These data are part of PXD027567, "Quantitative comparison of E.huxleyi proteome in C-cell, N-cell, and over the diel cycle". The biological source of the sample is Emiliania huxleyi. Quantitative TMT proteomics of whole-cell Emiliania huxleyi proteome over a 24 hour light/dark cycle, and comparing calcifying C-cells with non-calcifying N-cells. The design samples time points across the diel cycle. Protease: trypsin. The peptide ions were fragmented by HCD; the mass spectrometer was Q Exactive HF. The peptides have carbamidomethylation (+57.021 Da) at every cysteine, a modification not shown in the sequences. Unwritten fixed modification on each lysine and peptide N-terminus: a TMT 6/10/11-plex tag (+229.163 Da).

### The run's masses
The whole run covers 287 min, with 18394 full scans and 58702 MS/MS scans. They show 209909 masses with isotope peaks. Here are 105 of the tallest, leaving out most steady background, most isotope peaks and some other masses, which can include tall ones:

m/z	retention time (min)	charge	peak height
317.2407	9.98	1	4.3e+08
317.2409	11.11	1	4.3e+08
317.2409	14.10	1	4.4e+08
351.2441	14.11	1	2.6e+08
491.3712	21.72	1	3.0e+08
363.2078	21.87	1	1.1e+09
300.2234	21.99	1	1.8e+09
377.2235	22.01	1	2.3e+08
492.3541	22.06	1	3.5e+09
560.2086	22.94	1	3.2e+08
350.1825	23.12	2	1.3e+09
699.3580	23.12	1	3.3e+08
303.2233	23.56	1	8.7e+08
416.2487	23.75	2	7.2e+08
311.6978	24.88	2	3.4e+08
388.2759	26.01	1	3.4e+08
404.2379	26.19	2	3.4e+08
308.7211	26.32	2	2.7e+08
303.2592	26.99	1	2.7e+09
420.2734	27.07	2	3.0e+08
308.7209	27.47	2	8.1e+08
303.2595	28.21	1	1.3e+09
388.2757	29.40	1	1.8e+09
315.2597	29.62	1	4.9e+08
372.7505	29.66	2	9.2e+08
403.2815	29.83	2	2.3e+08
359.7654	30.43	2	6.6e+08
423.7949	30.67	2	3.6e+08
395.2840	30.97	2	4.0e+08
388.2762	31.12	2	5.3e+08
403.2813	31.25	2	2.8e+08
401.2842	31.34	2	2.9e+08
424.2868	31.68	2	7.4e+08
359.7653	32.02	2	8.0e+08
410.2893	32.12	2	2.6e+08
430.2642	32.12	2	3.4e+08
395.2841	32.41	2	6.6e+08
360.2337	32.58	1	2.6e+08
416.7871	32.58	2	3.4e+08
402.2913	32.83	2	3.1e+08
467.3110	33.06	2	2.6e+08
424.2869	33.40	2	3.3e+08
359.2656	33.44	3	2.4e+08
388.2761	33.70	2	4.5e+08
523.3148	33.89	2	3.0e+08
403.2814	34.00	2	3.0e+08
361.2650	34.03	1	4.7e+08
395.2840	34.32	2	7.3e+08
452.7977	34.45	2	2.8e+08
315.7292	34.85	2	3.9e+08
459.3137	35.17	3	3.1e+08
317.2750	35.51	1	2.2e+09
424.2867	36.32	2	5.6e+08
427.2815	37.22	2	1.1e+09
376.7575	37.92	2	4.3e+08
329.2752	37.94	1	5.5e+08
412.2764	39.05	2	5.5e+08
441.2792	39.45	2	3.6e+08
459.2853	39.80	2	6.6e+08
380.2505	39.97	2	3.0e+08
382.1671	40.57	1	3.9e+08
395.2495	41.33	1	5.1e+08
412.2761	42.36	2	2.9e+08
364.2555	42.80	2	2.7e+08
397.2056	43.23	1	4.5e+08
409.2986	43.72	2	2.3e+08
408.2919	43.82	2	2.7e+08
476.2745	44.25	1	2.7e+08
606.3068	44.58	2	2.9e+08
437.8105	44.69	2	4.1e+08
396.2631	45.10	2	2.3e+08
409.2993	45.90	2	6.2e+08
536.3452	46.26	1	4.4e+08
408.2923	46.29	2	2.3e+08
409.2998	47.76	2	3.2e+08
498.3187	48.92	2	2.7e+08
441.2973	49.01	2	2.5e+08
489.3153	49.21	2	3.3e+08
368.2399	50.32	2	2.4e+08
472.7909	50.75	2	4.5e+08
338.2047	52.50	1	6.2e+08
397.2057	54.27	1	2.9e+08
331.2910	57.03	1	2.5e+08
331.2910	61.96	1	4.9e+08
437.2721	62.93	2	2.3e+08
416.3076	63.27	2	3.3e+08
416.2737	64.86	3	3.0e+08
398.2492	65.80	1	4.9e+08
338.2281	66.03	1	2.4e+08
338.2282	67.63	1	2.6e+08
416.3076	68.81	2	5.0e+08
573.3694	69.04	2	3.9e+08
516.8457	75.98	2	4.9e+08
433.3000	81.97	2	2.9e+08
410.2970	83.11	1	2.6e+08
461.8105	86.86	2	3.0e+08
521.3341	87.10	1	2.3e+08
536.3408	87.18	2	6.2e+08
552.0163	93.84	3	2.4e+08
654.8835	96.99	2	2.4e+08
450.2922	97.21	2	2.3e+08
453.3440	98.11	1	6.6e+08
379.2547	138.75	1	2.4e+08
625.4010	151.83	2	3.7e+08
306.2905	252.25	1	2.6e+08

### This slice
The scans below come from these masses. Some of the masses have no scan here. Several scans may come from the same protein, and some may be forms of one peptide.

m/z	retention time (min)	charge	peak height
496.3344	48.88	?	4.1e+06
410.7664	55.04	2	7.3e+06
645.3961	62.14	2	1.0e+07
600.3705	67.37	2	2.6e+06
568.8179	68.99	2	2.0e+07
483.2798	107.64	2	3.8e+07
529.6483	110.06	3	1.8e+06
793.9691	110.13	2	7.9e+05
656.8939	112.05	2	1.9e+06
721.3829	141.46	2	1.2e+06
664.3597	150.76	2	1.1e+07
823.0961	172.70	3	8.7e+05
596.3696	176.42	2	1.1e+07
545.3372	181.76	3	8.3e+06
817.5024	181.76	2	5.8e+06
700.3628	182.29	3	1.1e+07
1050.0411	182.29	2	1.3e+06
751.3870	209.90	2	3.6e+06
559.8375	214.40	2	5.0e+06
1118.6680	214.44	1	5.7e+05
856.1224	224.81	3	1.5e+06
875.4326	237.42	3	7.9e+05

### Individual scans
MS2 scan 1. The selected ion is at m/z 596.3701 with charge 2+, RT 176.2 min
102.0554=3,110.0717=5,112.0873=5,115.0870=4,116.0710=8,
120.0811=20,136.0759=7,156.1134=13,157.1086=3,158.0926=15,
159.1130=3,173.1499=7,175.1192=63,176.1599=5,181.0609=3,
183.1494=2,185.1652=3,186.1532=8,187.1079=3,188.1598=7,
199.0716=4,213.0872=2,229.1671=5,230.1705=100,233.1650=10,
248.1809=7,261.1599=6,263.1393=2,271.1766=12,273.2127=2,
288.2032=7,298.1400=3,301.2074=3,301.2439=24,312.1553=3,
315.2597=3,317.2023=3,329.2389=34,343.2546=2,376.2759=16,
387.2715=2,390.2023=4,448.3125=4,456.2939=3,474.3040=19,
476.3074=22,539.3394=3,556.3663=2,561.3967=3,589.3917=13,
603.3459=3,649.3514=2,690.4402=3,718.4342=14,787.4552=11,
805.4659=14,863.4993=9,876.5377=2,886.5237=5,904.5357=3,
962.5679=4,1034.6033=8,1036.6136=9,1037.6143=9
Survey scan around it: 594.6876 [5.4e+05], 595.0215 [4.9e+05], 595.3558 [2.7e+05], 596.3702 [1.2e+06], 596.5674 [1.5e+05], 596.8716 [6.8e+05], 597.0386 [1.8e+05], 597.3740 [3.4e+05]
Matched peaks:
ion	m/z
y1+	175.1192
y2+	288.2032
y3+	387.2715
y4+	474.3040
y5+	603.3459
y7+	863.4993
b1+	329.2389
b2+	476.3074
b3+	589.3917
b4+	718.4342
b5+	805.4659
b6+	904.5357
y1-H2O+	157.1086
y1-NH3+	158.0926
y2-NH3+	271.1766
y4-H2O+	456.2939
b5-H2O+	787.4552
b6-H2O+	886.5237
a1+	301.2439
a2+	448.3125
a3+	561.3967
a4+	690.4402
a6+	876.5377
int(SV-CO)	159.1130
int(SV)	187.1079
int(FI-CO)	233.1650
int(FI)	261.1599
int(FIE)	390.2023
immonium E	102.0554
immonium R-NH3	112.0873
immonium F	120.0811
cleaved tag	230.1705
Possible peptides: {"VFIESVLR": "99%"}

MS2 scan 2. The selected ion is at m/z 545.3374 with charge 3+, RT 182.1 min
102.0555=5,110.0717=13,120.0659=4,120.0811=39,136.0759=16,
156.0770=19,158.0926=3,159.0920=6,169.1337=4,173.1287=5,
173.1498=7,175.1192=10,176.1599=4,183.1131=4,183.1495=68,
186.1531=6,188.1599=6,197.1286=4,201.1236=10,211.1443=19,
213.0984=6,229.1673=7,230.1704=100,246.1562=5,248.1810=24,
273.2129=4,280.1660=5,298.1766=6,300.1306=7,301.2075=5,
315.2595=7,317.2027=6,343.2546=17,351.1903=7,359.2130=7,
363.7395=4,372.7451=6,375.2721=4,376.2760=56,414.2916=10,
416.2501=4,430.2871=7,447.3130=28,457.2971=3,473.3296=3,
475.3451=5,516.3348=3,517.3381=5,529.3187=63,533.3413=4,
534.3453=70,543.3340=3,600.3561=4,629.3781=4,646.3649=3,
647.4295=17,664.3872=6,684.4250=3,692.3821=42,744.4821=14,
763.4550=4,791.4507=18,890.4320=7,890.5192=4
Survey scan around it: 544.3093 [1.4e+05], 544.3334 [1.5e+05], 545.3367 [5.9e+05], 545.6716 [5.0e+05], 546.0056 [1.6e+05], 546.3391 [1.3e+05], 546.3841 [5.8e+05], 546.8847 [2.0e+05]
Matched peaks:
ion	m/z
y1+	376.2760
y2+	447.3130
y3+	534.3453
y4+	647.4295
y5+	744.4821
y5++	372.7451
b1+	343.2546
b2+	414.2916
b3+	529.3187
b4+	692.3821
b5+	791.4507
b6+	890.5192
y2-NH3+	430.2871
y3-H2O+	516.3348
y5-H2O++	363.7395
a1+	315.2595
a4+	664.3872
a5+	763.4550
int(VP-CO)	169.1337
int(LS-CO)	173.1287
int(LS-H2O)	183.1131
int(PL-CO)	183.1495
int(VP)	197.1286
int(LS)	201.1236
int(PL)	211.1443
int(PLS-H2O)	280.1660
int(PLS)	298.1766
immonium Y	136.0759
cleaved tag	230.1704
Possible peptides: {"LADYVVPLSAK": "99%"}

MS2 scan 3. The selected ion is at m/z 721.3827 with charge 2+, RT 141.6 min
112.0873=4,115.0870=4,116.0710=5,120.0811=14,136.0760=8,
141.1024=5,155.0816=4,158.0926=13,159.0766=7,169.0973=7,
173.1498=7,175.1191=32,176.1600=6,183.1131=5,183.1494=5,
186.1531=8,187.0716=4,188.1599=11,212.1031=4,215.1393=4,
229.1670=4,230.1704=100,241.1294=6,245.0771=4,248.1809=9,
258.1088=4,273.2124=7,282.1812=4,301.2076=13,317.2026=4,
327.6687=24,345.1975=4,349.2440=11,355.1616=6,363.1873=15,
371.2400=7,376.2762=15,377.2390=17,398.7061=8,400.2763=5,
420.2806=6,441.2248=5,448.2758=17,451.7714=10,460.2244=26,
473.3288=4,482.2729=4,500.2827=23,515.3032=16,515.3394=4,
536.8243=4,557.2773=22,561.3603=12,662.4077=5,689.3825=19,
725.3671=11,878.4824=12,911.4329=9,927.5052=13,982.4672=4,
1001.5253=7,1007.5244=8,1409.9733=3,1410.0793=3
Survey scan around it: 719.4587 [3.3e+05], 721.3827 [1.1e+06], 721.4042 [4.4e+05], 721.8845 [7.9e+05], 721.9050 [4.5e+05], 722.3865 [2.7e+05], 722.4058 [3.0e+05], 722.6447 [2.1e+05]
Matched peaks:
ion	m/z
y1+	175.1191
b1+	377.2390
b2+	448.2758
b3+	561.3603
b4+	662.4077
b6+	878.4824
b7+	1007.5244
y1-NH3+	158.0926
y3-CH4SO+	371.2400
y4-CH4SO+	500.2827
y9-CH4SO+	1001.5253
a1+	349.2440
a2+	420.2806
precursor-CH4SO++	689.3825
immonium R-NH3	112.0873
immonium F	120.0811
cleaved tag	230.1704
Possible peptides: {"FALTTDELM(ox)R": "90%"}

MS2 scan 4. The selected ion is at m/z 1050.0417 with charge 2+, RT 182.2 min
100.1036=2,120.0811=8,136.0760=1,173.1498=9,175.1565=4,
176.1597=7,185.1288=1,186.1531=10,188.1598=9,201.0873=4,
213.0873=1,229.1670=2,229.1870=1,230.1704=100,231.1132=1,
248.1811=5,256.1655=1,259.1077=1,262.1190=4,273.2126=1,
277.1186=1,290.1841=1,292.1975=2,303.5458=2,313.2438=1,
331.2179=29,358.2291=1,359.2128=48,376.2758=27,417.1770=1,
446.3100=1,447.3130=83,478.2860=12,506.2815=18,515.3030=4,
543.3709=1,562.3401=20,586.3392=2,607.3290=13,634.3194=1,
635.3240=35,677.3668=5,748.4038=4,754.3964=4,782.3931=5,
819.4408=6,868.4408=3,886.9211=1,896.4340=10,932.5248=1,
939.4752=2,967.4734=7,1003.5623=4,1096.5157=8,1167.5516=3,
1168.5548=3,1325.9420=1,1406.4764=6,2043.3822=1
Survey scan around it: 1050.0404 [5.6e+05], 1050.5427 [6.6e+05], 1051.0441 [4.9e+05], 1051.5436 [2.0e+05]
Matched peaks:
ion	m/z
y1+	376.2758
y2+	447.3130
y3+	562.3401
y4+	677.3668
y5+	748.4038
y6+	819.4408
y7+	932.5248
y8+	1003.5623
b1+	359.2128
b2+	506.2815
b3+	635.3240
b4+	782.3931
b5+	896.4340
b6+	967.4734
b7+	1096.5157
b8+	1167.5516
a1+	331.2179
a2+	478.2860
a3+	607.3290
a4+	754.3964
a5+	868.4408
a6+	939.4752
int(AL)	185.1288
int(AE)	201.0873
int(ALA)	256.1655
int(FE-H2O)	259.1077
int(FN)	262.1190
int(FE)	277.1186
immonium F	120.0811
cleaved tag	230.1704
b8+ isotope	1168.5548
Possible peptides: {"EFEFNAEALAADDAK": "99%"}

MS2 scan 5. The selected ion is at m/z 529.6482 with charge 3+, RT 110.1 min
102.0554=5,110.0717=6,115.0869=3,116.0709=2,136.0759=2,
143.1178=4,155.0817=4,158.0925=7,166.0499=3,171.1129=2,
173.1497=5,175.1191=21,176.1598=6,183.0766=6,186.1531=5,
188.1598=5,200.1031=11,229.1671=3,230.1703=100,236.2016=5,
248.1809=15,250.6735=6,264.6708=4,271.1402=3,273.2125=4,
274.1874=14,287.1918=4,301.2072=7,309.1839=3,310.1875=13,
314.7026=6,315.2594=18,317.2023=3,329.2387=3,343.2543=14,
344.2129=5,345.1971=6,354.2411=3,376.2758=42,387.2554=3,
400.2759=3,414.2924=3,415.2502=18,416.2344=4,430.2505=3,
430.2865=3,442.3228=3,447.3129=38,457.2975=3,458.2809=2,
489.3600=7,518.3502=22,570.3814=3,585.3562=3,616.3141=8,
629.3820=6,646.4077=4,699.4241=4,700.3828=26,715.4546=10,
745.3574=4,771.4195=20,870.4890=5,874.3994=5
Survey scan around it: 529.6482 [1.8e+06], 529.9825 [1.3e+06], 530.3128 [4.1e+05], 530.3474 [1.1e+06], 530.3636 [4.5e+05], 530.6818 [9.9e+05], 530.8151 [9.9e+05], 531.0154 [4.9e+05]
Matched peaks:
ion	m/z
y1+	376.2758
y2+	447.3129
y3+	518.3502
y4+	646.4077
b1+	344.2129
b2+	415.2502
b4+	585.3562
b5+	700.3828
b6+	771.4195
b7+	870.4890
y2-NH3+	430.2865
y4-NH3+	629.3820
a2+	387.2554
int(AQA)	271.1402
cleaved tag	230.1703
Possible peptides: {"NAIGDAVAQAAK": "99%"}

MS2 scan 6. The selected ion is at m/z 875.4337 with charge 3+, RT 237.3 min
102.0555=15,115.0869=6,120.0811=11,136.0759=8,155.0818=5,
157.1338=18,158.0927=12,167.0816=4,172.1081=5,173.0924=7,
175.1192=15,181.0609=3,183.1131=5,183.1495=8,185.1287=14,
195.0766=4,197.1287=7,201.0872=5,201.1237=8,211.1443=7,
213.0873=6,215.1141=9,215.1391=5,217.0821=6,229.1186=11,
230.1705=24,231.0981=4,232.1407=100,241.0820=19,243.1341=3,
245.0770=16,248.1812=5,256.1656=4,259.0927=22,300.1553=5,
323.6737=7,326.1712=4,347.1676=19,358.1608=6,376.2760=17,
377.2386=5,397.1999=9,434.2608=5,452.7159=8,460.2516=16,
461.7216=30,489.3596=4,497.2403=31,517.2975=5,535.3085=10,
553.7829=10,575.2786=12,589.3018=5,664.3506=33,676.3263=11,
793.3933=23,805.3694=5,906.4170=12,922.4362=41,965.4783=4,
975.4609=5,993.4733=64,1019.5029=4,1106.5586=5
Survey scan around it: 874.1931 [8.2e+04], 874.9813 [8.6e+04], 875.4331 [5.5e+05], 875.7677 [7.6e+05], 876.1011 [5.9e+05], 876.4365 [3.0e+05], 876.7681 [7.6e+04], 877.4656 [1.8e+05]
Matched peaks:
ion	m/z
y1+	175.1192
y2+	232.1407
y3+	347.1676
y4+	460.2516
y5+	575.2786
y6+	676.3263
y7+	805.3694
y8+	906.4170
y9+	1019.5029
b1+	377.2386
b2+	434.2608
b3+	535.3085
b4+	664.3506
b5+	793.3933
b6+	922.4362
b7+	993.4733
b8+	1106.5586
y1-NH3+	158.0927
y2-NH3+	215.1141
b3-H2O+	517.2975
b7-H2O+	975.4609
a7+	965.4783
int(AL-CO)	157.1338
int(EA-CO)	173.0924
int(AL)	185.1287
int(LT-H2O)	197.1287
int(EA)	201.0872
int(ID-CO)	201.1237
int(TE-H2O)	213.0873
int(LT)	215.1391
int(TD)	217.0821
int(ID)	229.1186
int(TE)	231.0981
int(EE-H2O)	241.0820
int(EL)	243.1341
int(DE)	245.0770
int(ALA)	256.1656
int(EE)	259.0927
int(AID)	300.1553
int(IDE)	358.1608
immonium E	102.0555
immonium F	120.0811
cleaved tag	230.1705
Possible peptides: {"FGTEEEALAAIDELTETDLDGR": "99%"}

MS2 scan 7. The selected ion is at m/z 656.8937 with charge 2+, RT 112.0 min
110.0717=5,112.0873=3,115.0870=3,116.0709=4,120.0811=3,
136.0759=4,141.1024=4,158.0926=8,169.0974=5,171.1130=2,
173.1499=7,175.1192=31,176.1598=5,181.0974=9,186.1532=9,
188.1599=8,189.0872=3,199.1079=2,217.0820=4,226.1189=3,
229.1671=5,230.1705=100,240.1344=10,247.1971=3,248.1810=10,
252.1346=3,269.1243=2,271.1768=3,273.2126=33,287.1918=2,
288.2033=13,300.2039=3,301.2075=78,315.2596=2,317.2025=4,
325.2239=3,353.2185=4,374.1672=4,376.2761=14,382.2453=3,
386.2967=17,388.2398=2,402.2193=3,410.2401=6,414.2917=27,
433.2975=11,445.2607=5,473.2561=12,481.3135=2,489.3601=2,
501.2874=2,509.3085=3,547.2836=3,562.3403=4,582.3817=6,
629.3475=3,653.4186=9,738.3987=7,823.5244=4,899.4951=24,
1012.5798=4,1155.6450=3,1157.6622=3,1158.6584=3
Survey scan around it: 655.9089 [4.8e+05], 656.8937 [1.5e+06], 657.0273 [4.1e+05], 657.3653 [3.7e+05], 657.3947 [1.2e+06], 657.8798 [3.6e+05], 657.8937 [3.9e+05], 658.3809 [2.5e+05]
Matched peaks:
ion	m/z
y1+	175.1192
y5+	547.2836
y9+	899.4951
y10+	1012.5798
b1+	301.2075
b2+	414.2917
b4+	582.3817
b5+	653.4186
b7+	823.5244
y1-NH3+	158.0926
y3-NH3+	374.1672
a1+	273.2126
a2+	386.2967
int(PA-CO)	141.1024
int(PA)	169.0974
int(LG)	171.1130
int(SE-CO)	189.0872
int(SE)	217.0820
int(PAA)	240.1344
int(IPAA)	353.2185
int(PAALG)	410.2401
int(PAALGV)	509.3085
immonium R-NH3	112.0873
cleaved tag	230.1705
Possible peptides: {"AIPAALGVSER": "99%"}

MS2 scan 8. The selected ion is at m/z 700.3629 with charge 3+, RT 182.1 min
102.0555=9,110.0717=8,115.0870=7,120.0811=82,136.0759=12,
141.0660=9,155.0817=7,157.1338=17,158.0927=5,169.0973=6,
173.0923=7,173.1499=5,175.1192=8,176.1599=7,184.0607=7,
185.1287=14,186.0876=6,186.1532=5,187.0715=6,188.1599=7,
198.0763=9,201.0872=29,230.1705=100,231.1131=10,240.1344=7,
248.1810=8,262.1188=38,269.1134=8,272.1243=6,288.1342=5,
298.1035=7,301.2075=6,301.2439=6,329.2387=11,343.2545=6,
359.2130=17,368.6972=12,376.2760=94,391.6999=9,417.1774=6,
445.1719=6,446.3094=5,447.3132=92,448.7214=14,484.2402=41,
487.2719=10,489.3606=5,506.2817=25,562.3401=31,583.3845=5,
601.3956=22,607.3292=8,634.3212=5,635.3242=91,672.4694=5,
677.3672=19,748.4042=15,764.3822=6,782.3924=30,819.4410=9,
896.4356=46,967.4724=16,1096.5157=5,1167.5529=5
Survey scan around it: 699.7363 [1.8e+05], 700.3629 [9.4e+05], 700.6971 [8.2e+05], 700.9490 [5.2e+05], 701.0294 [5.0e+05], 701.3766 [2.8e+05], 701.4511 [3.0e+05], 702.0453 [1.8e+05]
The same neutral mass as scan 4, in a different charge state and at about the same time. Recurring here: scan 4's b7+, b8+, y1+, y2+, y3+, y4+, y5+ and y6+.
Matched peaks:
ion	m/z
y1+	376.2760
y2+	447.3132
y3+	562.3401
y4+	677.3672
y5+	748.4042
y6+	819.4410
b1+	359.2130
b2+	506.2817
b3+	635.3242
b4+	782.3924
b5+	896.4356
b6+	967.4724
b7+	1096.5157
b8+	1167.5529
b4-H2O+	764.3822
a3+	607.3292
int(AL-CO)	157.1338
int(NA-CO)	158.0927
int(AE-CO)	173.0923
int(AL)	185.1287
int(NA)	186.0876
int(AD)	187.0715
int(AE)	201.0872
int(FN)	262.1188
int(AEA)	272.1243
immonium E	102.0555
immonium F	120.0811
cleaved tag	230.1705
Possible peptides: {"EFEFNAEALAADDAK": "99%"}

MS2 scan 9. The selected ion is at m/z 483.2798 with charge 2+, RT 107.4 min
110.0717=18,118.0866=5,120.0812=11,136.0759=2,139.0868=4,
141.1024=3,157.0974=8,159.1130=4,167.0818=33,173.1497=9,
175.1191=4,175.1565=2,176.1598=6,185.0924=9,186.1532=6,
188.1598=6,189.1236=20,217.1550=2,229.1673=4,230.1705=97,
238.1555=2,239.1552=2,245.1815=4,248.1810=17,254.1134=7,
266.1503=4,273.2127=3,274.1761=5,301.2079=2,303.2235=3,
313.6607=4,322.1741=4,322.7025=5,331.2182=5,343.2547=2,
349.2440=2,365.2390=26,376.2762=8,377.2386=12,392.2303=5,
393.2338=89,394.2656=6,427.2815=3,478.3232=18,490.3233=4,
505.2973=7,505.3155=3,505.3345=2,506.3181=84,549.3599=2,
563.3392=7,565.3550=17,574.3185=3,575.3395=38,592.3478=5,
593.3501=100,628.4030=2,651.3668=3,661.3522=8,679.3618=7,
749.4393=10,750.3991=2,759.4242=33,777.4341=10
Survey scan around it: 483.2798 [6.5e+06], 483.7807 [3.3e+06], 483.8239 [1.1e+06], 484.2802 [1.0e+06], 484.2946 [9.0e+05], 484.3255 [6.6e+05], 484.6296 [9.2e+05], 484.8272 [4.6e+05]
Matched peaks: none
Possible peptides: no peptide assigned

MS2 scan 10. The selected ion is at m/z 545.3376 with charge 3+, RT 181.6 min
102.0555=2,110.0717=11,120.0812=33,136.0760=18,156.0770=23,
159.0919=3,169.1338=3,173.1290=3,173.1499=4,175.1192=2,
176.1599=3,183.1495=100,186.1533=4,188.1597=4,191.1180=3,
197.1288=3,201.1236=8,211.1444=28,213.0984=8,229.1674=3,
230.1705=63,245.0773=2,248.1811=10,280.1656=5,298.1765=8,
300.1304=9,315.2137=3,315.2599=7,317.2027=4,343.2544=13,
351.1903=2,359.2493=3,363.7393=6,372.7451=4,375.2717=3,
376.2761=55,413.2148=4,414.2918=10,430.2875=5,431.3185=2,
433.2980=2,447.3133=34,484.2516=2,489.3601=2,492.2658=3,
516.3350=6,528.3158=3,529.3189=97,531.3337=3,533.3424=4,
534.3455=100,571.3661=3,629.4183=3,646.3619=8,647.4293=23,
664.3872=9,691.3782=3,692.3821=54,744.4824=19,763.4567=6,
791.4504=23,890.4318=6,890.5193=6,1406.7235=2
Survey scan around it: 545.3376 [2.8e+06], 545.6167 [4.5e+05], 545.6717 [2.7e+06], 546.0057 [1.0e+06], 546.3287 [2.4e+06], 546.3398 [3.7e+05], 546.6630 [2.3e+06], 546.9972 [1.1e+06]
The same precursor as scan 2. The peaks in common include that scan's b5+, b6+, y1+, y2+, y3+, y4+, y5+ and y5++.
Matched peaks:
ion	m/z
y1+	376.2761
y2+	447.3133
y3+	534.3455
y4+	647.4293
y5+	744.4824
y5++	372.7451
b1+	343.2544
b2+	414.2918
b3+	529.3189
b4+	692.3821
b5+	791.4504
b6+	890.5193
y1-NH3+	359.2493
y2-NH3+	430.2875
y3-H2O+	516.3350
y4-H2O+	629.4183
y4-H2O++	315.2137
y5-H2O++	363.7393
a1+	315.2599
a4+	664.3872
a5+	763.4567
int(VP-CO)	169.1338
int(LS-CO)	173.1290
int(PL-CO)	183.1495
int(VP)	197.1288
int(LS)	201.1236
int(PL)	211.1444
int(PLS-H2O)	280.1656
int(PLS)	298.1765
immonium Y	136.0760
cleaved tag	230.1705
Possible peptides: {"LADYVVPLSAK": "99%"}

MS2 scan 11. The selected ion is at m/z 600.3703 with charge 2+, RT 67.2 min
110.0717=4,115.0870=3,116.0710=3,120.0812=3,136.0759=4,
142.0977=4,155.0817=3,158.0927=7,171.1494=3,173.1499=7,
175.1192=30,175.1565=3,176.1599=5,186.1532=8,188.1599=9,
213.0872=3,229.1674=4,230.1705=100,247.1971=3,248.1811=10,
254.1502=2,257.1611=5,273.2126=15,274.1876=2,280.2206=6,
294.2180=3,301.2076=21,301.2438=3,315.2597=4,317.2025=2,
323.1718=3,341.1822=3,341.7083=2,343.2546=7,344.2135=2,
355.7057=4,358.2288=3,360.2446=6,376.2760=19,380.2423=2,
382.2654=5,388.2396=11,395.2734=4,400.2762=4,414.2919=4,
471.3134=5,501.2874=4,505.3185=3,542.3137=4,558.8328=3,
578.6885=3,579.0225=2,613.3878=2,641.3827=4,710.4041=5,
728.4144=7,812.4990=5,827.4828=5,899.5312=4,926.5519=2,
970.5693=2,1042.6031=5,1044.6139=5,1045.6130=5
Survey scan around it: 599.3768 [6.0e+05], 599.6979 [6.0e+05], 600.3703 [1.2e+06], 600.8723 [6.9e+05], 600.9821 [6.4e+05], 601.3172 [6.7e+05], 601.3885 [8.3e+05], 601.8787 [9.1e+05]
Matched peaks:
ion	m/z
y1+	175.1192
y2+	274.1876
y7++	358.2288
y8+	812.4990
y9+	899.5312
b1+	301.2076
b2+	388.2396
b4+	542.3137
b5+	641.3827
b6+	728.4144
b7+	827.4828
b8+	926.5519
y1-NH3+	158.0927
y2-NH3+	257.1611
b6-H2O+	710.4041
a1+	273.2126
a2+	360.2446
a5+	613.3878
int(PGV)	254.1502
int(SPGV)	341.1822
cleaved tag	230.1705
Possible peptides: {"ASPGVSVVVR": "99%"}

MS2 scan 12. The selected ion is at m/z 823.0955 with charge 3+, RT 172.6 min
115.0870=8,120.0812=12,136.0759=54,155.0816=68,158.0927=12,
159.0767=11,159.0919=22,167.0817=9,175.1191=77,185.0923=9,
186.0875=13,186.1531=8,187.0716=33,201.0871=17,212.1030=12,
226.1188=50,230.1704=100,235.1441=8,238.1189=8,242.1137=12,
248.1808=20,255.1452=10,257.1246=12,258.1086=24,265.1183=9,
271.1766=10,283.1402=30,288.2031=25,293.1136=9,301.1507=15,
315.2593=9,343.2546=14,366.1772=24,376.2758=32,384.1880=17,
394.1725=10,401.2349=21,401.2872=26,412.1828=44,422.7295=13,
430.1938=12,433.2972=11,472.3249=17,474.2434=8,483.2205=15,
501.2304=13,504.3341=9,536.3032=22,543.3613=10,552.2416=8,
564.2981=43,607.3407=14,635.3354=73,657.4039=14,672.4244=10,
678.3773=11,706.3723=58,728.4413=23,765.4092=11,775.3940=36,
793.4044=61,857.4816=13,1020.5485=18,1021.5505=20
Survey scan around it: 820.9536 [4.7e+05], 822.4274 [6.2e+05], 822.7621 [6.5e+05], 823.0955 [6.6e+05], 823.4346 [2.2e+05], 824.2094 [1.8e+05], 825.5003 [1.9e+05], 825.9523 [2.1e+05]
Matched peaks:
ion	m/z
y1+	175.1191
y2+	288.2031
y3+	401.2872
y4+	472.3249
y5+	543.3613
y6+	657.4039
y7+	728.4413
y8+	857.4816
y9+	1020.5485
b2+	401.2349
b3+	564.2981
b4+	635.3354
b5+	706.3723
b6+	793.4044
y1-NH3+	158.0927
y2-NH3+	271.1766
b6-H2O+	775.3940
a3+	536.3032
a4+	607.3407
a5+	678.3773
a6+	765.4092
int(PG)	155.0816
int(AS)	159.0767
int(SP-H2O)	167.0817
int(SP)	185.0923
int(AN)	186.0875
int(GE)	187.0716
int(EA)	201.0871
int(PGA)	226.1188
int(SPG)	242.1137
int(ANA)	257.1246
int(AGE)	258.1086
int(YE-CO)	265.1183
int(PGAG)	283.1402
int(YE)	293.1136
int(PGAGE)	412.1828
int(PGAGEA)	483.2205
immonium Y	136.0759
cleaved tag	230.1704
y9+ isotope	1021.5505
Possible peptides: {"GNYAASPGAGEAAVYEANAALLR picked at isotope +2": "99%"}

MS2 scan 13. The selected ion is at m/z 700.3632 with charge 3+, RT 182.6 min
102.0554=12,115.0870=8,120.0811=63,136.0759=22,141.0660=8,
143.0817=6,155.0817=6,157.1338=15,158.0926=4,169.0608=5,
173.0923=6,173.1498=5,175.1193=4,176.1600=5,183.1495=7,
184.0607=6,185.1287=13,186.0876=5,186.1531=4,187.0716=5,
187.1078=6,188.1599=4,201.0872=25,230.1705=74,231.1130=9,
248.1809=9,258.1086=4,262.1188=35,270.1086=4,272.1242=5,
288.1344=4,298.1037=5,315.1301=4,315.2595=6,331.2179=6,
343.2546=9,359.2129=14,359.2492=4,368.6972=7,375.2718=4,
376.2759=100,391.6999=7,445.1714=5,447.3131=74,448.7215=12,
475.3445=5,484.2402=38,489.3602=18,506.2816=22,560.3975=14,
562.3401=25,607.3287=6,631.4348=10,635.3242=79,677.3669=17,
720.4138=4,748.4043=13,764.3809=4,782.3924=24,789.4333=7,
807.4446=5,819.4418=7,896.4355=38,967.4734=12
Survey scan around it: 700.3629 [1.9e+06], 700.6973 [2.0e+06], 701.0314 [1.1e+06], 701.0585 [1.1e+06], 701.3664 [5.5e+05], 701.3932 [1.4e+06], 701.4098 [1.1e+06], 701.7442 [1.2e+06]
The same precursor as scan 8. The peaks in common include scan 8's b5+, b6+, y1+, y2+, y3+, y4+, y5+ and y6+.
Matched peaks:
ion	m/z
y1+	376.2759
y2+	447.3131
y3+	562.3401
y4+	677.3669
y5+	748.4043
y6+	819.4418
b1+	359.2129
b2+	506.2816
b3+	635.3242
b4+	782.3924
b5+	896.4355
b6+	967.4734
y1-NH3+	359.2492
b4-H2O+	764.3809
a1+	331.2179
a3+	607.3287
int(AA-CO)	115.0870
int(AA)	143.0817
int(AL-CO)	157.1338
int(NA-CO)	158.0926
int(AE-CO)	173.0923
int(AL)	185.1287
int(NA)	186.0876
int(AD)	187.0716
int(AE)	201.0872
int(AAD)	258.1086
int(FN)	262.1188
int(AEA)	272.1242
int(NAE)	315.1301
immonium E	102.0554
immonium F	120.0811
cleaved tag	230.1705
Possible peptides: {"EFEFNAEALAADDAK": "99%"}

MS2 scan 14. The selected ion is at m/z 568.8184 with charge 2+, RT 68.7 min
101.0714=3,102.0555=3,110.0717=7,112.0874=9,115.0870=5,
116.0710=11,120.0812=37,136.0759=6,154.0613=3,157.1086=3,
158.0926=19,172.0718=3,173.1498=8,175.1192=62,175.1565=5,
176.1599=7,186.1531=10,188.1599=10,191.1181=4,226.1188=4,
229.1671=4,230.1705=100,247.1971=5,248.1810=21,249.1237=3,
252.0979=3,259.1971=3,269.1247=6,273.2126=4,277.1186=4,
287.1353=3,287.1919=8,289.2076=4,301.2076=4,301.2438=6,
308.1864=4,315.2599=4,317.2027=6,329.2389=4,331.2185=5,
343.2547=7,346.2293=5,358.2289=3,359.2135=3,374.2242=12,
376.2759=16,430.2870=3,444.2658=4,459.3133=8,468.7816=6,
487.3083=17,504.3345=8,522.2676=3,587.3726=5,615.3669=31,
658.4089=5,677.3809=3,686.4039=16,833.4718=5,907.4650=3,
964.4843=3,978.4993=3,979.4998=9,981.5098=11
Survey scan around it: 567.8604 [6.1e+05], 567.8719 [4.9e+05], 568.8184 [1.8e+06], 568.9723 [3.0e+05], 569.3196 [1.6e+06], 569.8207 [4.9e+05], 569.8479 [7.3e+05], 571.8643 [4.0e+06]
Matched peaks:
ion	m/z
y1+	175.1192
y4+	522.2676
b1+	287.1919
b2+	374.2242
b3+	487.3083
b4+	615.3669
b5+	686.4039
b6+	833.4718
y1-H2O+	157.1086
y1-NH3+	158.0926
y2-NH3+	287.1353
a1+	259.1971
a2+	346.2293
a3+	459.3133
a4+	587.3726
a5+	658.4089
immonium Q	101.0714
immonium E	102.0555
immonium R-NH3	112.0874
immonium F	120.0812
cleaved tag	230.1705
Possible peptides: {"GSLQAFER": "99%"}

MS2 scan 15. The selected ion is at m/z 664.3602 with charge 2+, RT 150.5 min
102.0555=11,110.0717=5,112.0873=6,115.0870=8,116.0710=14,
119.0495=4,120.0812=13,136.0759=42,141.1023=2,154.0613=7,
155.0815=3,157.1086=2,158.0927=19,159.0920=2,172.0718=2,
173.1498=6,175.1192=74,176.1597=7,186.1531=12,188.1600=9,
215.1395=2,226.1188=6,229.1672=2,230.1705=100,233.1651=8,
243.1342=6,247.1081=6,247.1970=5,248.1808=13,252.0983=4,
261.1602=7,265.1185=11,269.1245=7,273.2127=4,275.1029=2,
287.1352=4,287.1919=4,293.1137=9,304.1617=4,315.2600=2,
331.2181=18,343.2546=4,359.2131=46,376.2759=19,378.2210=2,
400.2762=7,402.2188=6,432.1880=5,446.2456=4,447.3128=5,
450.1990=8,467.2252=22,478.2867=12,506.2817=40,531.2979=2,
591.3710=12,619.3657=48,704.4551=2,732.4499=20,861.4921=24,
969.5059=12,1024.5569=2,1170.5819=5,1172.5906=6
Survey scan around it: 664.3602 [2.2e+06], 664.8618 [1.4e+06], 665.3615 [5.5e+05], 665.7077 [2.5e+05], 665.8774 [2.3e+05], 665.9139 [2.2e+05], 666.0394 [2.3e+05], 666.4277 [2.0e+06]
Matched peaks:
ion	m/z
y1+	175.1192
y2+	304.1617
y3+	467.2252
y7+	969.5059
b1+	359.2131
b2+	506.2817
b3+	619.3657
b4+	732.4499
b5+	861.4921
b6+	1024.5569
y1-H2O+	157.1086
y1-NH3+	158.0927
y2-NH3+	287.1352
y3-NH3+	450.1990
a1+	331.2181
a2+	478.2867
a3+	591.3710
a4+	704.4551
int(LE-CO)	215.1395
int(FL-CO)	233.1651
int(LE)	243.1342
int(FL)	261.1602
int(EY-CO)	265.1185
int(EY-H2O)	275.1029
int(EY)	293.1137
immonium E	102.0555
immonium R-NH3	112.0873
immonium F	120.0812
immonium Y	136.0759
cleaved tag	230.1705
Possible peptides: {"EFLLEYER": "99%"}

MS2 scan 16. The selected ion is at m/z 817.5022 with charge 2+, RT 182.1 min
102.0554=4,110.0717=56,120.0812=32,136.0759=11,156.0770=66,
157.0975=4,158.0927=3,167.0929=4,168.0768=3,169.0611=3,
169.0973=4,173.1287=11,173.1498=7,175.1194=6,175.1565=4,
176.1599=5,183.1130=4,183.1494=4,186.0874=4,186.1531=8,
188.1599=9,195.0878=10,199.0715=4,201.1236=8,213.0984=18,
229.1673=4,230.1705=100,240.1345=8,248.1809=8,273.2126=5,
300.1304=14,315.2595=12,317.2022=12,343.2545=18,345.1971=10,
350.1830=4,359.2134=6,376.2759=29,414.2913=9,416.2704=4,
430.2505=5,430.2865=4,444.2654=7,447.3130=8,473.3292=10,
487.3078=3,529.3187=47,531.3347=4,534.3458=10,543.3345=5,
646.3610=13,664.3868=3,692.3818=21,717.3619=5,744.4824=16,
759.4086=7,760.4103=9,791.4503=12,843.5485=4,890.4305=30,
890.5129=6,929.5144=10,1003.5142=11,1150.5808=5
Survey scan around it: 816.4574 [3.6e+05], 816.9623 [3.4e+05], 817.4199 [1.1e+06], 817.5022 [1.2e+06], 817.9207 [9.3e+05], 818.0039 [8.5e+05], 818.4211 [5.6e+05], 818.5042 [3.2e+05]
The same neutral mass as scan 2, at another charge and at about the same time. Recurring here: scan 2's b3+, b4+, b5+, b6+, y1+, y2+, y3+ and y5+.
Matched peaks:
ion	m/z
y1+	376.2759
y2+	447.3130
y3+	534.3458
y5+	744.4824
y6+	843.5485
b1+	343.2545
b2+	414.2913
b3+	529.3187
b4+	692.3818
b5+	791.4503
b6+	890.5129
y2-NH3+	430.2865
a1+	315.2595
a4+	664.3868
immonium Y	136.0759
cleaved tag	230.1705
Possible peptides: {"LADYVVPLSAK": "99%"}

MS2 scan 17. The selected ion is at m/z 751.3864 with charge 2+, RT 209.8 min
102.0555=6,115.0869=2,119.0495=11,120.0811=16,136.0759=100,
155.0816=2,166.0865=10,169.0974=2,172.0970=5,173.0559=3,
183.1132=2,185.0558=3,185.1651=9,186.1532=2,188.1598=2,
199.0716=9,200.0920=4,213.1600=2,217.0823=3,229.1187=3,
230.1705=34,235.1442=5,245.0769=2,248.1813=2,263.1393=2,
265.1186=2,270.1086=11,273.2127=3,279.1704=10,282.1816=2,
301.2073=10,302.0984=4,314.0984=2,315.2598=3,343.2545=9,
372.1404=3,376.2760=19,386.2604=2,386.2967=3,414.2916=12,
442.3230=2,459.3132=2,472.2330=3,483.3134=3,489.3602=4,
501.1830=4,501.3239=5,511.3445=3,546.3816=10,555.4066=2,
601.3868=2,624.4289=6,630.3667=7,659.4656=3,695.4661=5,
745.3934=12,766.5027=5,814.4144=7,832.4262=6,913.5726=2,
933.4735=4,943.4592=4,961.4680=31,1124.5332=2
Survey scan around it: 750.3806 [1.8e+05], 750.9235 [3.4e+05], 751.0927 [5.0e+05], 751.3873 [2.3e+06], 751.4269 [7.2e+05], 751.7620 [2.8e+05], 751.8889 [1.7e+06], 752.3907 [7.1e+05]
Matched peaks:
ion	m/z
y1+	166.0865
y2+	279.1704
b1+	301.2073
b2+	414.2916
b3+	501.3239
b4+	630.3667
b5+	745.3934
b6+	832.4262
b7+	961.4680
b8+	1124.5332
b3-H2O+	483.3134
b6-H2O+	814.4144
b7-H2O+	943.4592
a1+	273.2127
a2+	386.2967
a7+	933.4735
int(VL-CO)	185.1651
int(SE-H2O)	199.0716
int(VL)	213.1600
int(SE)	217.0823
int(YV-CO)	235.1442
int(ED)	245.0769
int(YV)	263.1393
immonium E	102.0555
immonium F	120.0811
immonium Y	136.0759
cleaved tag	230.1705
Possible peptides: {"AISEDSEYVLF": "99%"}

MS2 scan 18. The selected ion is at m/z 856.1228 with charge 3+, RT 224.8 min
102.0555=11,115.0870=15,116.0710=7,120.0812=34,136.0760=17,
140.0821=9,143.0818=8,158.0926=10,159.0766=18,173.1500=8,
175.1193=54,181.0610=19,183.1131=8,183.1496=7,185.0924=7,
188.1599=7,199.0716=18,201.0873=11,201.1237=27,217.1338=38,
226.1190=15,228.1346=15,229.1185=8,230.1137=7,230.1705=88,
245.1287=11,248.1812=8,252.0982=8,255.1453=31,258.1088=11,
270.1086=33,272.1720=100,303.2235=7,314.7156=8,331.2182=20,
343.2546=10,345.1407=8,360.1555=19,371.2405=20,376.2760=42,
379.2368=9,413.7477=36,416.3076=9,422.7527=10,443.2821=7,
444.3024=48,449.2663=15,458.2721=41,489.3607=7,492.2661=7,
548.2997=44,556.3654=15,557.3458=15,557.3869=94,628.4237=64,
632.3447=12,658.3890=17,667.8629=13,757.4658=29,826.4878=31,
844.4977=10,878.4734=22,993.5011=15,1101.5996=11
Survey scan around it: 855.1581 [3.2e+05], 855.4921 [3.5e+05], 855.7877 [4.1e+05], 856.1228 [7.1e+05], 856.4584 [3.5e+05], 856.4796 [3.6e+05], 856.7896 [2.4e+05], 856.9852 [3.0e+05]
Matched peaks:
ion	m/z
y1+	175.1193
y2+	272.1720
y3+	371.2405
y4+	458.2721
y5+	557.3458
y6+	658.3890
y8+	878.4734
y9+	993.5011
b1+	331.2182
b2+	444.3024
b3+	557.3869
b4+	628.4237
b5+	757.4658
b6+	844.4977
b9+	1101.5996
y1-NH3+	158.0926
y2-NH3+	255.1453
b6-H2O+	826.4878
a1+	303.2235
a2+	416.3076
int(AA-CO)	115.0870
int(AA)	143.0818
int(SA)	159.0766
int(TV-H2O)	183.1131
int(AE)	201.0873
int(TV)	201.1237
int(PF-CO)	217.1338
int(LN)	228.1346
int(DL)	229.1185
int(SAA)	230.1137
int(PF)	245.1287
int(AAD)	258.1088
int(SAAD)	345.1407
int(PFD)	360.1555
immonium E	102.0555
immonium F	120.0812
immonium Y	136.0760
cleaved tag	230.1705
Possible peptides: {"TLLAESAADLNPFDGYTVSVPR picked at isotope +1": "99%"}

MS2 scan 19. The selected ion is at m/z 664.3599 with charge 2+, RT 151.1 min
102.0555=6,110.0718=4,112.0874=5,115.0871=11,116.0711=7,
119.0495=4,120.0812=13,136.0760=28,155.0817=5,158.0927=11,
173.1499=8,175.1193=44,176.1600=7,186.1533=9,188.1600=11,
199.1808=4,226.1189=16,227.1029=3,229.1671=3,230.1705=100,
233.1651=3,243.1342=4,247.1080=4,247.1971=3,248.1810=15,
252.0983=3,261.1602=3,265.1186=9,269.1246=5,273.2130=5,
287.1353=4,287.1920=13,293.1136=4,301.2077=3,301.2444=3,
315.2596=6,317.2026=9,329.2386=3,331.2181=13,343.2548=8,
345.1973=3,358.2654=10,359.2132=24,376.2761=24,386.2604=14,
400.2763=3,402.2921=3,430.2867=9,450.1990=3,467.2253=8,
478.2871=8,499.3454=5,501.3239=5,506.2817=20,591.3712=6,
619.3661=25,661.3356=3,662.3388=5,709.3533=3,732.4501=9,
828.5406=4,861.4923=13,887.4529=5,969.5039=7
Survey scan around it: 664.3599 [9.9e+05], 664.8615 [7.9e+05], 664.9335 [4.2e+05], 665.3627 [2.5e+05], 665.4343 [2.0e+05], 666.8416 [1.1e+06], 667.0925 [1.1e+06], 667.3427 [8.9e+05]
Same precursor as scan 15. The peaks in common include that scan's b1+, b2+, b3+, b4+, b5+, y1+, y3+ and y7+.
Matched peaks:
ion	m/z
y1+	175.1193
y3+	467.2253
y5+	709.3533
y7+	969.5039
b1+	359.2132
b2+	506.2817
b3+	619.3661
b4+	732.4501
b5+	861.4923
y1-NH3+	158.0927
y2-NH3+	287.1353
y3-NH3+	450.1990
a1+	331.2181
a2+	478.2871
a3+	591.3712
immonium E	102.0555
immonium R-NH3	112.0874
immonium F	120.0812
immonium Y	136.0760
cleaved tag	230.1705
Possible peptides: {"EFLLEYER": "99%"}

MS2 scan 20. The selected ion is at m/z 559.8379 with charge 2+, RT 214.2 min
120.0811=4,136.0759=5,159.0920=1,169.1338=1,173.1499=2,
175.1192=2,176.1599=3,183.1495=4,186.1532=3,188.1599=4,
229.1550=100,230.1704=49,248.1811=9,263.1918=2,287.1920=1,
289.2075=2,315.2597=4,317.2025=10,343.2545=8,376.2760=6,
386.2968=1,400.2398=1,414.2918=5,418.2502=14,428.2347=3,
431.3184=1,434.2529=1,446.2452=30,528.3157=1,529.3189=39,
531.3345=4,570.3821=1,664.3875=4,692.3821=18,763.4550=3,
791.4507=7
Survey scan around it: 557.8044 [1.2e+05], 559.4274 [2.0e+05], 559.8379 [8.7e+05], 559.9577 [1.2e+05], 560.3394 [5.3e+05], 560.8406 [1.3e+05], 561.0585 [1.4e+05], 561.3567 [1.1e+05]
Compared with scan 16, the neutral mass is about 515.33 Da lighter. Recurring here: scan 16's b1+, b2+, b3+, b4+ and b5+. Shifted by that mass: scan 16's y5+ to 229.1550 (y2+ here).
Matched peaks:
ion	m/z
y2+	229.1550
b1+	343.2545
b2+	414.2918
b3+	529.3189
b4+	692.3821
b5+	791.4507
a1+	315.2597
a2+	386.2968
a4+	664.3875
a5+	763.4550
immonium Y	136.0759
cleaved tag	230.1704
Possible peptides: {"LADYVVPL": "98%"}

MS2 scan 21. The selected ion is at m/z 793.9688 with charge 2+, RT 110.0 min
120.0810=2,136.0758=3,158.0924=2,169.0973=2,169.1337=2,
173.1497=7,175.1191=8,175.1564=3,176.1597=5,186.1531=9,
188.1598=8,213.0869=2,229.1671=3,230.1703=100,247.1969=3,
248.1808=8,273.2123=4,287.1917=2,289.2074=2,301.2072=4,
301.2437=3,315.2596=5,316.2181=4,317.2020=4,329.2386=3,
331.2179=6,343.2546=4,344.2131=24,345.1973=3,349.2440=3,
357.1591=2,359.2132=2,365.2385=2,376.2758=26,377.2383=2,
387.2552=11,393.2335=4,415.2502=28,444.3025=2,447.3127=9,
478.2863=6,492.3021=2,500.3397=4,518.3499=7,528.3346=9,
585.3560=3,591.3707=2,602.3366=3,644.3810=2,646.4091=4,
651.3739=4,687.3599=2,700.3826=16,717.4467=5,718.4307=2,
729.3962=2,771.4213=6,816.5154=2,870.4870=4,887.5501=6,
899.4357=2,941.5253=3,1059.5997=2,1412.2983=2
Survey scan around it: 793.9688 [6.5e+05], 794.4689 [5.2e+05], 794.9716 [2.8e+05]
The same neutral mass as scan 5, at another charge and at about the same time. Recurring here: that scan's b4+, b5+, b6+, b7+, y1+, y2+, y3+ and y4+.
Matched peaks:
ion	m/z
y1+	376.2758
y2+	447.3127
y3+	518.3499
y4+	646.4091
y5+	717.4467
y6+	816.5154
y7+	887.5501
y9+	1059.5997
b1+	344.2131
b2+	415.2502
b3+	528.3346
b4+	585.3560
b5+	700.3826
b6+	771.4213
b7+	870.4870
b8+	941.5253
a1+	316.2181
a2+	387.2552
a3+	500.3397
cleaved tag	230.1703
Possible peptides: {"NAIGDAVAQAAK": "99%"}

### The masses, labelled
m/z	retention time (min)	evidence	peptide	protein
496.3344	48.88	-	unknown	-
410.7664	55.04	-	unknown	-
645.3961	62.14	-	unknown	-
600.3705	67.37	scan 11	ASPGVSVVVR	UTP-monosaccharide-1-phosphate uridylyltransferase (R1FUT0)
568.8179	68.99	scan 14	GSLQAFER	V-type proton ATPase subunit C (A0A6U8TSC9)
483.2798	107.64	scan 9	unknown	-
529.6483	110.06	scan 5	NAIGDAVAQAAK	UTP-monosaccharide-1-phosphate uridylyltransferase (R1FUT0)
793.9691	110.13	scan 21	NAIGDAVAQAAK	UTP-monosaccharide-1-phosphate uridylyltransferase (R1FUT0)
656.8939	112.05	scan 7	AIPAALGVSER	UTP-monosaccharide-1-phosphate uridylyltransferase (R1FUT0)
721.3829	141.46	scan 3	FALTTDELM(ox)R	UTP-monosaccharide-1-phosphate uridylyltransferase (R1FUT0)
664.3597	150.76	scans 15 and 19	EFLLEYER	V-type proton ATPase subunit C (A0A6U8TSC9)
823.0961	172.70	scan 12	GNYAASPGAGEAAVYEANAALLR picked at isotope +2	UTP-monosaccharide-1-phosphate uridylyltransferase (R1FUT0)
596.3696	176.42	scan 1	VFIESVLR	V-type proton ATPase subunit C (A0A6U8TSC9)
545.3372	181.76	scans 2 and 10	LADYVVPLSAK	V-type proton ATPase subunit C (A0A6U8TSC9)
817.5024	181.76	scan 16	LADYVVPLSAK	V-type proton ATPase subunit C (A0A6U8TSC9)
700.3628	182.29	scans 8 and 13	EFEFNAEALAADDAK	V-type proton ATPase subunit C (A0A6U8TSC9)
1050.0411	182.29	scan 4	EFEFNAEALAADDAK	V-type proton ATPase subunit C (A0A6U8TSC9)
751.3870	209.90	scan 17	AISEDSEYVLF	V-type proton ATPase subunit C (A0A6U8TSC9)
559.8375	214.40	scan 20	LADYVVPL	V-type proton ATPase subunit C (A0A6U8TSC9)
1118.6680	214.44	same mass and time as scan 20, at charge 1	LADYVVPL	V-type proton ATPase subunit C (A0A6U8TSC9)
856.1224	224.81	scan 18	TLLAESAADLNPFDGYTVSVPR picked at isotope +1	UTP-monosaccharide-1-phosphate uridylyltransferase (R1FUT0)
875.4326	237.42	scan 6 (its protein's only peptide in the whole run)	FGTEEEALAAIDELTETDLDGR	RNA-binding protein (R1D9H7) (rests on one peptide)

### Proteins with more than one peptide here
- Scans 1, 2, 4, 8, 10, 13, 14, 15, 16, 17, 19 and 20: 7 peptides of V-type proton ATPase subunit C (EHUX00137_LOCUS13884, A0A6U8TSC9). These scans cover residues 141-148, 188-217, 242-256 and 294-301 of its 377 residues.
- Scans 3, 5, 7, 11, 12, 18 and 21: 6 peptides of UTP-monosaccharide-1-phosphate uridylyltransferase (EMIHUDRAFT_454930, R1FUT0). These scans cover residues 129-150, 331-341, 484-518, 549-558 and 595-604 of its 663 residues.